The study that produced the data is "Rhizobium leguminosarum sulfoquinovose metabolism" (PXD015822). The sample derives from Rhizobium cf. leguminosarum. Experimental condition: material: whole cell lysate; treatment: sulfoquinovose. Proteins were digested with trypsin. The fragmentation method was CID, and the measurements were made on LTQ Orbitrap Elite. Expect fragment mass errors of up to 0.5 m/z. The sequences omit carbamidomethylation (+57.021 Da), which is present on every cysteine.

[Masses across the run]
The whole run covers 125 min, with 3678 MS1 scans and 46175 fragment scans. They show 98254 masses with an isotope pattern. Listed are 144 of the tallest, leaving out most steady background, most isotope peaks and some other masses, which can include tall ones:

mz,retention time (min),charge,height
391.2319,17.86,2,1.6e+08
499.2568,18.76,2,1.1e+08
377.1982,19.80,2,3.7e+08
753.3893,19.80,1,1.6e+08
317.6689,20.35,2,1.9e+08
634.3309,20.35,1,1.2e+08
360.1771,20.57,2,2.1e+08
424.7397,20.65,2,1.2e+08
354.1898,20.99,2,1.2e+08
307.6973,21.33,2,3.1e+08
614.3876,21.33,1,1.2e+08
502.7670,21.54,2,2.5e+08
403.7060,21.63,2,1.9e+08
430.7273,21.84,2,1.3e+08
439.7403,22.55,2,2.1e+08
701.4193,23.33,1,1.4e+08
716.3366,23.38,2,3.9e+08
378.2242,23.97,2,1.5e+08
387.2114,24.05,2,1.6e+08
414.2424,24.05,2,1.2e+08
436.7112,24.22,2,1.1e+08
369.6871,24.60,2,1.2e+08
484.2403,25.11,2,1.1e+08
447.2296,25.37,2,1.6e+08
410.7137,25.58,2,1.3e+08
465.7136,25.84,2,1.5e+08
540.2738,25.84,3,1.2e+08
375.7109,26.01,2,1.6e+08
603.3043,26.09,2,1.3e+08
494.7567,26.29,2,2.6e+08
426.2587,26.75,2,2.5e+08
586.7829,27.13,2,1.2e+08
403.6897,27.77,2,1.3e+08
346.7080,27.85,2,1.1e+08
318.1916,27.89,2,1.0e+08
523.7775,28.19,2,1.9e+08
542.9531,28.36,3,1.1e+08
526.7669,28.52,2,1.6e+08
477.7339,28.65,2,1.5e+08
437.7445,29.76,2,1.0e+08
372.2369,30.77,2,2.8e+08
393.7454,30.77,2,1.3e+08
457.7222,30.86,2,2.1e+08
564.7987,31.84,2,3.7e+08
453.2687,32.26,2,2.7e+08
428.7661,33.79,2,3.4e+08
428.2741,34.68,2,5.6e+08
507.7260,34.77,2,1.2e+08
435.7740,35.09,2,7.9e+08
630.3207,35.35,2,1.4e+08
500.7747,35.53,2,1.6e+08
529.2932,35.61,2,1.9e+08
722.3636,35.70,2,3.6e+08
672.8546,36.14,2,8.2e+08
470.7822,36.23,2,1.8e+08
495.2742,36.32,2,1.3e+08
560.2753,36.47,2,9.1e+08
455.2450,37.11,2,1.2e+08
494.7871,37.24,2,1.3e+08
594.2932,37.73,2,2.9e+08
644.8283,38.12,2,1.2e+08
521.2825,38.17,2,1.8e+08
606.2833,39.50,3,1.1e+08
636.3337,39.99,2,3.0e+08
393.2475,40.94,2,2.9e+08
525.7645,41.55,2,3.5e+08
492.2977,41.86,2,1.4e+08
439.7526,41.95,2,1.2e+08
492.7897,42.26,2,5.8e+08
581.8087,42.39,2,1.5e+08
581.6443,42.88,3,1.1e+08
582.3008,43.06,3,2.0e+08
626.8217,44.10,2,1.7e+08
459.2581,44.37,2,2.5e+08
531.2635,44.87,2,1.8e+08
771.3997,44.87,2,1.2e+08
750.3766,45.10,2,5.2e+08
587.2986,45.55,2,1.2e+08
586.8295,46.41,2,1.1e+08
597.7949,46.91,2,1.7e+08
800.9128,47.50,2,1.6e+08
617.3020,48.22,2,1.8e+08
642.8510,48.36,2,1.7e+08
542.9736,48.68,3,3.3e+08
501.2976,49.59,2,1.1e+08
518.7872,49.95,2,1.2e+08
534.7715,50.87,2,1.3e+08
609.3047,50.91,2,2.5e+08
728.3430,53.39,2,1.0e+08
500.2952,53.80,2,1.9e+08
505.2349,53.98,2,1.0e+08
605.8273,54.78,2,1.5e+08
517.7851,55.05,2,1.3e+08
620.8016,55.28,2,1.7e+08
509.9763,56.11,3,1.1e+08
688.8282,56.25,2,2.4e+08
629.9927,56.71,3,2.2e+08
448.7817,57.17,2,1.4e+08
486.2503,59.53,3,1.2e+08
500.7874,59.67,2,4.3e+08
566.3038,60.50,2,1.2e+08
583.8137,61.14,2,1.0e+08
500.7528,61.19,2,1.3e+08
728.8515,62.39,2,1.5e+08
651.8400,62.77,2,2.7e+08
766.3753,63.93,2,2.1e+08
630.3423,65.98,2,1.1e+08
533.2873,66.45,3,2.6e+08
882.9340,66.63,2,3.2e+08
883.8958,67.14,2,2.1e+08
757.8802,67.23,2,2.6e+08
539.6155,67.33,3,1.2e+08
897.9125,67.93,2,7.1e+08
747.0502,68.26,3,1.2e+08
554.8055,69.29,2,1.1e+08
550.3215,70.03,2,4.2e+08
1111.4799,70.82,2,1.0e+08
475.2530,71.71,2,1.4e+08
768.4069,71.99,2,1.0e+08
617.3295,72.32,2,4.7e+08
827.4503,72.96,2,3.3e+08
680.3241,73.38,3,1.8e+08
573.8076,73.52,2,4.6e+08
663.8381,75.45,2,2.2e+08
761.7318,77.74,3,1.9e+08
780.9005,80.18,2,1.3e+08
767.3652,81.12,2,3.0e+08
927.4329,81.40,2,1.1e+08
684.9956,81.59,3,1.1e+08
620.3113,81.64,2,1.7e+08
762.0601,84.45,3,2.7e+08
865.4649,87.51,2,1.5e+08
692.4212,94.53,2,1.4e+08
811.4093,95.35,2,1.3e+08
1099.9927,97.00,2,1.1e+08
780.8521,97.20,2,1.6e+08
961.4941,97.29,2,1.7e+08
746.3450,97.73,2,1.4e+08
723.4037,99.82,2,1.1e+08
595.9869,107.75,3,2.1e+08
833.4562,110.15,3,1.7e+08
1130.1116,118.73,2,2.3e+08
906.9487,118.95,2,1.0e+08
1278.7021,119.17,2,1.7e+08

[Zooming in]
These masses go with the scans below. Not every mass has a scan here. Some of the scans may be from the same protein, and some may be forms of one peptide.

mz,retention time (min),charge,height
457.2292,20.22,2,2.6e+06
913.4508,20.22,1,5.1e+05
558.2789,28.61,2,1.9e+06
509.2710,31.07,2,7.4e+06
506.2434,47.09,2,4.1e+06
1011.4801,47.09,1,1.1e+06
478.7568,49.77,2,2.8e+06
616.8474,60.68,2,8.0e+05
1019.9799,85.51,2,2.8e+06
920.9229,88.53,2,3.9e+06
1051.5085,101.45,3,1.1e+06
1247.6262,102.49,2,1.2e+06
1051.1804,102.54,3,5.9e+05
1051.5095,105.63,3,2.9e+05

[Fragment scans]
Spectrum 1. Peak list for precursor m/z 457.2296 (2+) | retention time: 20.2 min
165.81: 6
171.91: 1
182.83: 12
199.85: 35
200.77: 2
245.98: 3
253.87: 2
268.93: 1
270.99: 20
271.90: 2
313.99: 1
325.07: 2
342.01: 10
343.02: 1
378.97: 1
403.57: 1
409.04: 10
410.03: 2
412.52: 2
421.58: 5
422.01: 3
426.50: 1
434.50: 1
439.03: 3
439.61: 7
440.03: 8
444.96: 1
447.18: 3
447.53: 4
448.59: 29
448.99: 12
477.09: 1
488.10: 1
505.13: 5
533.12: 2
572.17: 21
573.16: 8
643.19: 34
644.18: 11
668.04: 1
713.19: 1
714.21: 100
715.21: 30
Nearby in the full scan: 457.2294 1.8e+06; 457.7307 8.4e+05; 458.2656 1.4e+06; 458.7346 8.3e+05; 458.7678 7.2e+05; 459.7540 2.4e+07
What it could be:
1. AQAAYYAR (0.99)
Source protein: Aminotransferase (A4A59_04730, A0A154IA35, Rhizobium leguminosarum)
Ions assigned: {"y2 +AR": 245.98, "y3 +Y": 409.04, "y4 +Y": 572.17, "y5 +A": 643.19, "y6 +A": 714.21, "y7++ +Q": 421.58, "b2 +AQ": 199.85, "b3 +A": 270.99, "b4 +A": 342.01, "b5 +Y": 505.13, "b2-NH3": 182.83, "y3 M+1": 410.03, "y4 M+1": 573.16, "y5 M+1": 644.18, "y6 M+1": 715.21}

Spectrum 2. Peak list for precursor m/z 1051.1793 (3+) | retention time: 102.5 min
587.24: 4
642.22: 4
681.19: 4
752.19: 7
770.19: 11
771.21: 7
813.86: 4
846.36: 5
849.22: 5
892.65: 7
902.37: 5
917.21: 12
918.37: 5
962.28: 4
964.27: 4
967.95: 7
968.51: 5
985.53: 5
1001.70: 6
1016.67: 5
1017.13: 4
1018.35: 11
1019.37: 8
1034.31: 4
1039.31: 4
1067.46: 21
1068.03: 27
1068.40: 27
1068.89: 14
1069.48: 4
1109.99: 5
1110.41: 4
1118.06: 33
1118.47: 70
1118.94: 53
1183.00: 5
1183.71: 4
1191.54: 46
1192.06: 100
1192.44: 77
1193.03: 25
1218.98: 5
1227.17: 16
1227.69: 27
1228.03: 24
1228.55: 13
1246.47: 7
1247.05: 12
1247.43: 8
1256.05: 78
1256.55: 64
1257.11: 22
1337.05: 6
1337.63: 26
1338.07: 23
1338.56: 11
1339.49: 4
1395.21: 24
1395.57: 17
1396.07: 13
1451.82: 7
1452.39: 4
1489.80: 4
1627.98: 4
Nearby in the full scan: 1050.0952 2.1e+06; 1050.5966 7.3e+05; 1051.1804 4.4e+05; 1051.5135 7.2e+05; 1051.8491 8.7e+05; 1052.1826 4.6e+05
What it could be:
1. SYLDYGAFTPIQVAATHALNGDGSDIAEVR (0.98)
Source protein: Aminotransferase (A4A59_04730, A0A154IA35, Rhizobium leguminosarum)
Ions assigned: {"y5": 587.24, "y8 +GSD": 846.36, "y17++": 849.22, "y22++": 1118.47, "y23++ +F": 1192.06, "y24++ +A": 1227.17, "y25++ +G": 1256.05, "y26++ +Y": 1337.63, "b7": 770.19, "b8 +F": 917.21, "y10 or b9": 1018.35, "y21++ or b20++": 1067.46, "y25-H2O++ or y25-NH3++": 1247.05}

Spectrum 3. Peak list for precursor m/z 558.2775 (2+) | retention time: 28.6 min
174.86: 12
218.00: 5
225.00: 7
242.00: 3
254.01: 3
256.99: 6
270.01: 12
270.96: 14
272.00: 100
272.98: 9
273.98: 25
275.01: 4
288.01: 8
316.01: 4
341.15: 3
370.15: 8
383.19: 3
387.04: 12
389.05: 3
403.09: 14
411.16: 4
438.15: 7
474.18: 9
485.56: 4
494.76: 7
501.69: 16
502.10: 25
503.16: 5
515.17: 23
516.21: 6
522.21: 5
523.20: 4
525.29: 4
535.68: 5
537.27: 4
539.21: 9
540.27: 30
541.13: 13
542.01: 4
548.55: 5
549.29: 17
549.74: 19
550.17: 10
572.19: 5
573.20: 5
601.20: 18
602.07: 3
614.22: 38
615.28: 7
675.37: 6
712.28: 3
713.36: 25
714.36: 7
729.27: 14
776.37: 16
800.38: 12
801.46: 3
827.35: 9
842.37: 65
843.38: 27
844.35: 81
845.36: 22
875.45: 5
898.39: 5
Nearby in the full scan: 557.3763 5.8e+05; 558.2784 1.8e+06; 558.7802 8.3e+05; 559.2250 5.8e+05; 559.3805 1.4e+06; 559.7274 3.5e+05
What it could be:
1. LCEVVQDPR (0.99)
Source protein: Aminotransferase (A4A59_04730, A0A154IA35, Rhizobium leguminosarum)
Ions assigned: {"y2 +PR": 272.00, "y3 +D": 387.04, "y4 +Q": 515.17, "y5 +V": 614.22, "y6 +V": 713.36, "y7 +E": 842.37, "y8++ +C": 501.69, "b2 +LC": 273.98, "b3 +E": 403.09, "b4 +V": 502.10, "b5 +V": 601.20, "b6 +Q": 729.27, "b7 +D": 844.35, "y2-H2O": 254.01, "y3-NH3": 370.15, "b6-NH3": 712.28, "b7-NH3": 827.35, "a4": 474.18, "p-H2O++": 549.29, "b4 M+1": 503.16, "y4 M+1": 516.21, "b5 M+1": 602.07, "y5 M+1": 615.28, "y6 M+1": 714.36, "y7 M+1": 843.38, "b7 M+1": 845.36}

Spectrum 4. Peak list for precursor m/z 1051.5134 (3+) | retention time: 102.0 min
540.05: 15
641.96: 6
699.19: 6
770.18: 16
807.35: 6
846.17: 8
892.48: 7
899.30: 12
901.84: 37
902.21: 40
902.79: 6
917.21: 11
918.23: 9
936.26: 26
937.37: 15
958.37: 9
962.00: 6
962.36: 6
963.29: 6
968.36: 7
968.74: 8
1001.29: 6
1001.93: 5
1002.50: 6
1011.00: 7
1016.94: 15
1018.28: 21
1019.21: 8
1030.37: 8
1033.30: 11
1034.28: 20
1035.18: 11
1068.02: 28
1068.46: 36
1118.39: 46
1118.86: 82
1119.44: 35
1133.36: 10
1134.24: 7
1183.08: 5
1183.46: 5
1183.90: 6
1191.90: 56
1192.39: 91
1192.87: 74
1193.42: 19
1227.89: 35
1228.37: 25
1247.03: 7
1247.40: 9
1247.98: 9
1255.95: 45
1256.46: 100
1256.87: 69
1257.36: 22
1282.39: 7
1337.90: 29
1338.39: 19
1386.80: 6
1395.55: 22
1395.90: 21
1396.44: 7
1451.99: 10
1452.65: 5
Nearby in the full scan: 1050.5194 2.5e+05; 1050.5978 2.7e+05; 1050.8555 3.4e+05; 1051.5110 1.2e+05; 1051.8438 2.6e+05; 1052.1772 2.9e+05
Relative to scan 2, the neutral mass is about 1.00 Da heavier. The peaks in common include that scan's b7, b8, y8, y22++, y23++, y25++ and y26++.
What it could be:
1. SYLDYGAFTPIQVAATHALN(deam)GDGSDIAEVR (0.65)
Source protein: Aminotransferase (A4A59_04730, A0A154IA35, Rhizobium leguminosarum), if the peptide is right
Ions assigned: {"y8": 846.17, "y11 +N(deam)GD": 1133.36, "y22++": 1118.86, "y23++ +F": 1192.39, "y24++ +A": 1227.89, "y25++ +G": 1256.46, "y26++ +Y": 1337.90, "y27++ +D": 1395.55, "y28++ +L": 1451.99, "b5": 641.96, "b6 +G": 699.19, "b7 +A": 770.18, "b8 +F": 917.21, "b11 +TPI": 1228.37, "y25-H2O++": 1247.03, "b12-H2O": 1338.39, "b8-H2O or y18++": 899.30, "y10 or b9": 1018.28, "y21++ or b20++": 1068.02, "y11 M+1": 1134.24}

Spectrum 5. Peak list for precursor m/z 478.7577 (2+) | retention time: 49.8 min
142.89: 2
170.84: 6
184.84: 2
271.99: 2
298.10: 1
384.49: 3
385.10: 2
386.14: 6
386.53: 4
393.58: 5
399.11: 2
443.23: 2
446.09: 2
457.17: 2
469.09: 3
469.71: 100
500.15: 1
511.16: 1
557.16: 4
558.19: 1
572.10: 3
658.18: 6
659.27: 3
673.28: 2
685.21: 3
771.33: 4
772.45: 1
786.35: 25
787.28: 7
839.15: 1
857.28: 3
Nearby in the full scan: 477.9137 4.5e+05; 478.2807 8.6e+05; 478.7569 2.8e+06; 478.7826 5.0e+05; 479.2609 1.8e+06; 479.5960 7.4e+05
What it could be:
1. VATLDFYK (0.99)
Source protein: Aminotransferase (A4A59_04730, A0A154IA35, Rhizobium leguminosarum)
Ions assigned: {"y3 +FYK": 457.17, "y4 +D": 572.10, "y5 +L": 685.21, "y6 +T": 786.35, "y6++": 393.58, "y7 +A": 857.28, "b2 +VA": 170.84, "b3 +T": 271.99, "b4 +L": 385.10, "b5 +D": 500.15, "a2": 142.89, "p-H2O++": 469.71, "y6 M+1": 787.28}

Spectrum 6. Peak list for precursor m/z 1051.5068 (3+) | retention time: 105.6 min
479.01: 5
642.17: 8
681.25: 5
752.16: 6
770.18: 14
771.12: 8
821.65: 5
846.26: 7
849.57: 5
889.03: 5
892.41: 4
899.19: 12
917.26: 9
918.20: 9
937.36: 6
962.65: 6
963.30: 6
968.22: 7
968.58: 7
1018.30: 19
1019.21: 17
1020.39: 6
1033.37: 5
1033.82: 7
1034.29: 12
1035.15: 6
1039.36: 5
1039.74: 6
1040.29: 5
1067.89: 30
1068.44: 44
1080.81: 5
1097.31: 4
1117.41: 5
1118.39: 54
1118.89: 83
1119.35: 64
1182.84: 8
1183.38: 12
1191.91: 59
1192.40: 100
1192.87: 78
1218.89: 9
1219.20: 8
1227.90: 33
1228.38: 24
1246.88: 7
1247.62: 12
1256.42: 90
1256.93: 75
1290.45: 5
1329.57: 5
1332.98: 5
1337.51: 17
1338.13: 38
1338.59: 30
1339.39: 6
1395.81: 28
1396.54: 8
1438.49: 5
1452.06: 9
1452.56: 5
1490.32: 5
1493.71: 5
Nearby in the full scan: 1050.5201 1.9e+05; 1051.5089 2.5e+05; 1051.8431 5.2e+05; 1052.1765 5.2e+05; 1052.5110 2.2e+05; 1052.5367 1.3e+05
Compared with scan 2, this peptide measures about 0.98 Da heavier. Recurring here: scan 2's b7, b8, y8, y22++, y23++, y25++ and y26++.
What it could be:
1. SYLDYGAFTPIQVAATHALN(deam)GDGSDIAEVR (0.80)
Source protein: Aminotransferase (A4A59_04730, A0A154IA35, Rhizobium leguminosarum), if the peptide is right
Ions assigned: {"y8": 846.26, "y22++": 1118.89, "y23++ +F": 1192.40, "y24++ +A": 1227.90, "y25++ +G": 1256.42, "y26++ +Y": 1338.13, "y28++ +LD": 1452.06, "b4": 479.01, "b5 +Y": 642.17, "b7 +GA": 770.18, "b8 +F": 917.26, "b11 +TPI": 1228.38, "b17++": 918.20, "b6-H2O": 681.25, "b7-H2O": 752.16, "b10-H2O": 1097.31, "b12-H2O": 1338.59, "b13-NH3": 1438.49, "b8-H2O or y18++": 899.19, "y10 or b9": 1018.30, "y21++ or b20++": 1067.89, "y23-NH3++ or y23-H2O++": 1183.38, "y24-NH3++ or y24-H2O++": 1218.89, "b7 M+1": 771.12}

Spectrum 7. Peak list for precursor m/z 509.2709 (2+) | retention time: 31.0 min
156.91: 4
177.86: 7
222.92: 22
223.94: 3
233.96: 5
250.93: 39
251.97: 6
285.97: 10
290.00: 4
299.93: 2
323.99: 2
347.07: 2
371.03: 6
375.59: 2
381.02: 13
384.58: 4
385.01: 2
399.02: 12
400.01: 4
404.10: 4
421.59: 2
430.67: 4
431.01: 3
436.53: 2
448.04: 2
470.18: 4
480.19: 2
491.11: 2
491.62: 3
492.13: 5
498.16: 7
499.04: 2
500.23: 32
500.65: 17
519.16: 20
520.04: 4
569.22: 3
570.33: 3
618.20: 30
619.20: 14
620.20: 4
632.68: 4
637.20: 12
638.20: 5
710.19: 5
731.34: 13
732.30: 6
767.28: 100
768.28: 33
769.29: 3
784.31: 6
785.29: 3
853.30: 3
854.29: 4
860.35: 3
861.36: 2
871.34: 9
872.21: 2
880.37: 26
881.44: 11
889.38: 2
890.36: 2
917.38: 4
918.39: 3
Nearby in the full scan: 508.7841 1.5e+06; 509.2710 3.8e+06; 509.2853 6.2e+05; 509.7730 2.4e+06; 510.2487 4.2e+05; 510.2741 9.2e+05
What it could be:
1. HLGSLEFSK (0.99)
Source protein: Aminotransferase (A4A59_04730, A0A154IA35, Rhizobium leguminosarum)
Ions assigned: {"y3 +FSK": 381.02, "y6 +SLE": 710.19, "y7 +G": 767.28, "y8 +L": 880.37, "b2 +HL": 250.93, "b6": 637.20, "b7 +F": 784.31, "b8 +S": 871.34, "y4-H2O": 492.13, "b3-H2O": 290.00, "b8-H2O": 853.30, "a2": 222.92, "a5": 480.19, "p-H2O++": 500.23, "b6 M+1": 638.20, "y7 M+1": 768.28, "b7 M+1": 785.29, "b8 M+1": 872.21, "y8 M+1": 881.44}

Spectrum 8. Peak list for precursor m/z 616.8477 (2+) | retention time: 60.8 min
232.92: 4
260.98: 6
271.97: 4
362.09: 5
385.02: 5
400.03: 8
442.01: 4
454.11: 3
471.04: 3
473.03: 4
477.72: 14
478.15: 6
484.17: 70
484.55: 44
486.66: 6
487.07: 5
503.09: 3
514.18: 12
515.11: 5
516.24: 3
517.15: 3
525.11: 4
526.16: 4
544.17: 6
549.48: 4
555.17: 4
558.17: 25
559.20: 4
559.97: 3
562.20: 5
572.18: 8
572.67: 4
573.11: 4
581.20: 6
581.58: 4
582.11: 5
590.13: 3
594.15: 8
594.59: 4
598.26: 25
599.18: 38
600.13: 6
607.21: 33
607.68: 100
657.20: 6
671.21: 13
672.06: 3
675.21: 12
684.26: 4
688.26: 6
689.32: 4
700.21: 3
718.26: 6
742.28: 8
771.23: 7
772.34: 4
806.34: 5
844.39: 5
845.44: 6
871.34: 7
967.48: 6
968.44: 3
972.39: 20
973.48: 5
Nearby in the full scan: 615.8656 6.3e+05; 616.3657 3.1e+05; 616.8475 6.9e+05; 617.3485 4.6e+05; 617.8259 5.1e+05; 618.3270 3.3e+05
What it could be: no peptide assigned

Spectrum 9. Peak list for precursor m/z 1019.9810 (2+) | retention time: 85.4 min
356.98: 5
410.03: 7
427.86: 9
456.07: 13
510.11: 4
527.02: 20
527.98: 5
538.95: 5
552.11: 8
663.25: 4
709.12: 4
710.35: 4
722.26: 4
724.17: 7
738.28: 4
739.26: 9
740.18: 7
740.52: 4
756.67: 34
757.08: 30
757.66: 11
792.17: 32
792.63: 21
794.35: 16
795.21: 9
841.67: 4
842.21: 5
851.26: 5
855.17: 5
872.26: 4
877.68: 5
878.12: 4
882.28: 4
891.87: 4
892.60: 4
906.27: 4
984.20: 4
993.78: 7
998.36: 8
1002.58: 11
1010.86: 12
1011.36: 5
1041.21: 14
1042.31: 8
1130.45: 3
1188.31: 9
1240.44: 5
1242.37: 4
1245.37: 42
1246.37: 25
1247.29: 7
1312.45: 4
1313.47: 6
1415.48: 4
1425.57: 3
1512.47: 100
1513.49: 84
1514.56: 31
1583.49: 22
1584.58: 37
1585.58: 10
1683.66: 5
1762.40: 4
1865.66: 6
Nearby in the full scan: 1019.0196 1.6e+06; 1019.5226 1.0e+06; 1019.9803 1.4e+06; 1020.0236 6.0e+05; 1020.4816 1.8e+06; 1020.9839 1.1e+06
What it could be:
1. ADVAVAPGIGFGEMGDDYVR (0.99)
Source protein: Aminotransferase (A4A59_04730, A0A154IA35, Rhizobium leguminosarum)
Ions assigned: {"y4": 552.11, "y6 +GD": 724.17, "y7 +M": 855.17, "y8 +E": 984.20, "y9 +G": 1041.21, "y10 +F": 1188.31, "y11 +G": 1245.37, "y13 +GI": 1415.48, "y14 +P": 1512.47, "y14++": 756.67, "y15 +A": 1583.49, "y15++": 792.17, "y16++ +V": 841.67, "b4": 356.98, "b5 +V": 456.07, "b6 +A": 527.02, "b9 +PGI": 794.35, "b10 +G": 851.26, "b11 +F": 998.36, "b6-NH3": 510.11, "b8-H2O": 663.25, "b17-H2O": 1584.58, "p-H2O++": 1010.86, "b6 M+1": 527.98, "b9 M+1": 795.21, "y9 M+1": 1042.31, "y11 M+1": 1246.37, "y14 M+1": 1513.49, "b17-H2O M+1": 1585.58}

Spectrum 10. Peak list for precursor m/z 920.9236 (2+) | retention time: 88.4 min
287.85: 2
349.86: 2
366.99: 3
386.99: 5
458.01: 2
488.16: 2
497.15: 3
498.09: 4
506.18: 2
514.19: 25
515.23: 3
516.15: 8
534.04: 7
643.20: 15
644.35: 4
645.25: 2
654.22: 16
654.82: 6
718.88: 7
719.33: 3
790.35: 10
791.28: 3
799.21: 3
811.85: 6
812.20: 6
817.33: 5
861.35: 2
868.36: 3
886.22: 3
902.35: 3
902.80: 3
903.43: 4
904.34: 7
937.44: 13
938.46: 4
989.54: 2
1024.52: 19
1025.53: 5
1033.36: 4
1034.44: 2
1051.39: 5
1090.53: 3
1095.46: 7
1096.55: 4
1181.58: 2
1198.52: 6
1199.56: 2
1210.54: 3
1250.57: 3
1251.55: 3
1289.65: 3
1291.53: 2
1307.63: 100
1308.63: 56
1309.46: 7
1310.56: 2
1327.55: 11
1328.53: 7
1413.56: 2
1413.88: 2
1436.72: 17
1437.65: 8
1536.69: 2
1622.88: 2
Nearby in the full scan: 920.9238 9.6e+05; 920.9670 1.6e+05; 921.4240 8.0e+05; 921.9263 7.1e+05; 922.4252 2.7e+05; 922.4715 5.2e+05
What it could be:
1. SMSVEPDASFFEPLER (0.99)
Source protein: Aminotransferase (A4A59_04730, A0A154IA35, Rhizobium leguminosarum)
Ions assigned: {"y4": 514.19, "y5 +E": 643.20, "y6 +F": 790.35, "y7 +F": 937.44, "y8 +S": 1024.52, "y9 +A": 1095.46, "y10 +D": 1210.54, "y11 +P": 1307.63, "y11++": 654.22, "y12 +E": 1436.72, "y12++": 718.88, "y14 +SV": 1622.88, "y14++": 811.85, "b5": 534.04, "b8 +PDA": 817.33, "b9 +S": 904.34, "b10 +F": 1051.39, "b11 +F": 1198.52, "b12 +E": 1327.55, "y4-NH3": 497.15, "y11-H2O": 1289.65, "b5-H2O": 516.15, "b8-H2O": 799.21, "b10-H2O": 1033.36, "a5": 506.18, "y4 M+1": 515.23, "y5 M+1": 644.35, "y6 M+1": 791.28, "y7 M+1": 938.46, "y8 M+1": 1025.53, "b10-H2O M+1": 1034.44, "y9 M+1": 1096.55, "b11 M+1": 1199.56, "y11 M+1": 1308.63, "b12 M+1": 1328.53, "y12 M+1": 1437.65}

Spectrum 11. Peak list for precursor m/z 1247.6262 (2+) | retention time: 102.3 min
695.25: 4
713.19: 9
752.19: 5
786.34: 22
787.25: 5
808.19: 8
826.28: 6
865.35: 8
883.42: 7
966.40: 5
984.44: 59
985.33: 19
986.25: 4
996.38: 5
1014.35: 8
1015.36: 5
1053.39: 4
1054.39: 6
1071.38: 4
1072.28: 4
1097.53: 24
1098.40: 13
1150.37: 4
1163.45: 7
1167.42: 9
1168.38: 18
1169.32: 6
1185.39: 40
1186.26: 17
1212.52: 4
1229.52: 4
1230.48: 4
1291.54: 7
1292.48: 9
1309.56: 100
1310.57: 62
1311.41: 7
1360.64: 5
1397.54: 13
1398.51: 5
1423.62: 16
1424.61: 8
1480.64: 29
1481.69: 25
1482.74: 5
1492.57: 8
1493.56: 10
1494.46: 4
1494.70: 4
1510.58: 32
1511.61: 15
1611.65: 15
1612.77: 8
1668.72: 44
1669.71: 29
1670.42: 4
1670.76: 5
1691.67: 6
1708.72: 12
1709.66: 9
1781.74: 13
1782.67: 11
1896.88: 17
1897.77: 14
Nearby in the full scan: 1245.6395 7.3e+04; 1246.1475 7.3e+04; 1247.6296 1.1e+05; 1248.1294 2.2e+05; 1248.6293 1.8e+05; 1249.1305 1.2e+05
What it could be:
1. AGGADIIDLGMGNPDLPTPQSIVDK (0.90)
Source protein: Aminotransferase (A4A59_04730, A0A154IA35, Rhizobium leguminosarum)
Ions assigned: {"y7": 786.34, "y9 +PT": 984.44, "y10 +L": 1097.53, "y11 +D": 1212.52, "y12 +P": 1309.56, "y13 +N": 1423.62, "y14 +G": 1480.64, "y15 +M": 1611.65, "y16 +G": 1668.72, "y17 +L": 1781.74, "y18 +D": 1896.88, "b8": 713.19, "b9 +L": 826.28, "b10 +G": 883.42, "b11 +M": 1014.35, "b12 +G": 1071.38, "b13 +N": 1185.39, "b15 +PD": 1397.54, "b16 +L": 1510.58, "b18 +PT": 1708.72, "y9-H2O": 966.40, "y12-H2O": 1291.54, "y12-NH3": 1292.48, "b8-H2O": 695.25, "b9-H2O": 808.19, "b10-H2O": 865.35, "b11-H2O": 996.38, "b12-H2O": 1053.39, "b12-NH3": 1054.39, "b13-H2O": 1167.42, "b13-NH3": 1168.38, "b16-H2O": 1492.57, "b16-NH3": 1493.56, "b18-NH3": 1691.67, "y7 M+1": 787.25, "y9 M+1": 985.33, "b11 M+1": 1015.36, "y10 M+1": 1098.40, "b13-NH3 M+1": 1169.32, "b13 M+1": 1186.26, "y12 M+1": 1310.57, "b15 M+1": 1398.51, "y13 M+1": 1424.61, "y14 M+1": 1481.69, "b16-NH3 M+1": 1494.46, "b16 M+1": 1511.61, "y15 M+1": 1612.77, "y16 M+1": 1669.71, "b18 M+1": 1709.66, "y17 M+1": 1782.67, "y18 M+1": 1897.77}

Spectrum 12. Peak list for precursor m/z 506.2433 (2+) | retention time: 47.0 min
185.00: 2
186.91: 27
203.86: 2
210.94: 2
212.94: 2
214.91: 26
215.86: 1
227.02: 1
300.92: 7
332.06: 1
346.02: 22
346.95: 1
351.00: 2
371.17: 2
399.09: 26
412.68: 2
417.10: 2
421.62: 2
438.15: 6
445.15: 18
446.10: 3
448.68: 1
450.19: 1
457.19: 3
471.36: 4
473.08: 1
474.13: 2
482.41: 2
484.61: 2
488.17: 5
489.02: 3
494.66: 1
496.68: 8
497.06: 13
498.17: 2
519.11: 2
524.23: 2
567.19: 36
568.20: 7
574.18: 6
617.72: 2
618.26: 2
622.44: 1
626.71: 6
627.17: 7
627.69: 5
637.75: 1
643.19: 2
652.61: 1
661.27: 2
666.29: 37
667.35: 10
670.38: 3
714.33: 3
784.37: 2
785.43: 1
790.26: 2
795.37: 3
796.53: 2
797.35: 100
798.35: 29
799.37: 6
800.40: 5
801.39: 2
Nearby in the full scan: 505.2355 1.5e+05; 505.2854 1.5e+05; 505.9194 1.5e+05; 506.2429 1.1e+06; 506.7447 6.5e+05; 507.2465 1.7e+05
What it could be:
1. DVMVESFGK (0.99)
Source protein: Aminotransferase (A4A59_04730, A0A154IA35, Rhizobium leguminosarum)
Ions assigned: {"y4": 438.15, "y5 +E": 567.19, "y6 +V": 666.29, "y7 +M": 797.35, "y7++": 399.09, "b2 +DV": 214.91, "b3 +M": 346.02, "b4 +V": 445.15, "b5 +E": 574.18, "b6 +S": 661.27, "a2 or y2-NH3": 186.91, "p-H2O++": 497.06, "b4 M+1": 446.10, "y5 M+1": 568.20, "y6 M+1": 667.35, "y7 M+1": 798.35}

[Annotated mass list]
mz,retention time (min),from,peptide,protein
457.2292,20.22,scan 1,AQAAYYAR,Aminotransferase (A0A154IA35)
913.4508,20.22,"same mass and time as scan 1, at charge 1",AQAAYYAR,Aminotransferase (A0A154IA35)
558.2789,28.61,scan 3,LCEVVQDPR,Aminotransferase (A0A154IA35)
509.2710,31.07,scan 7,HLGSLEFSK,Aminotransferase (A0A154IA35)
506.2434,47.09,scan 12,DVMVESFGK,Aminotransferase (A0A154IA35)
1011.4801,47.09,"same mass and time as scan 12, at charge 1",DVMVESFGK,Aminotransferase (A0A154IA35)
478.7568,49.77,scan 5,VATLDFYK,Aminotransferase (A0A154IA35)
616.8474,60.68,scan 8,unassigned,-
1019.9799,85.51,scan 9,ADVAVAPGIGFGEMGDDYVR,Aminotransferase (A0A154IA35)
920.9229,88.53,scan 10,SMSVEPDASFFEPLER,Aminotransferase (A0A154IA35)
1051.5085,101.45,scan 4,SYLDYGAFTPIQVAATHALN(deam)GDGSDIAEVR (uncertain),"Aminotransferase (A0A154IA35), if the peptide is right"
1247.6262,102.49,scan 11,AGGADIIDLGMGNPDLPTPQSIVDK,Aminotransferase (A0A154IA35)
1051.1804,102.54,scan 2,SYLDYGAFTPIQVAATHALNGDGSDIAEVR,Aminotransferase (A0A154IA35)
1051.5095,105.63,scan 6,SYLDYGAFTPIQVAATHALN(deam)GDGSDIAEVR (uncertain),"Aminotransferase (A0A154IA35), if the peptide is right"

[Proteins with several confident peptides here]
- Scans 1, 2, 3, 5, 7, 9, 10, 11 and 12: 9 peptides of Aminotransferase (A4A59_04730, A0A154IA35, Rhizobium leguminosarum). These scans cover residues 27-60, 76-83, 142-157, 181-188, 265-294, 302-310, 334-342 and 348-367 of its 405 residues. Scans 4 and 6 may belong here too.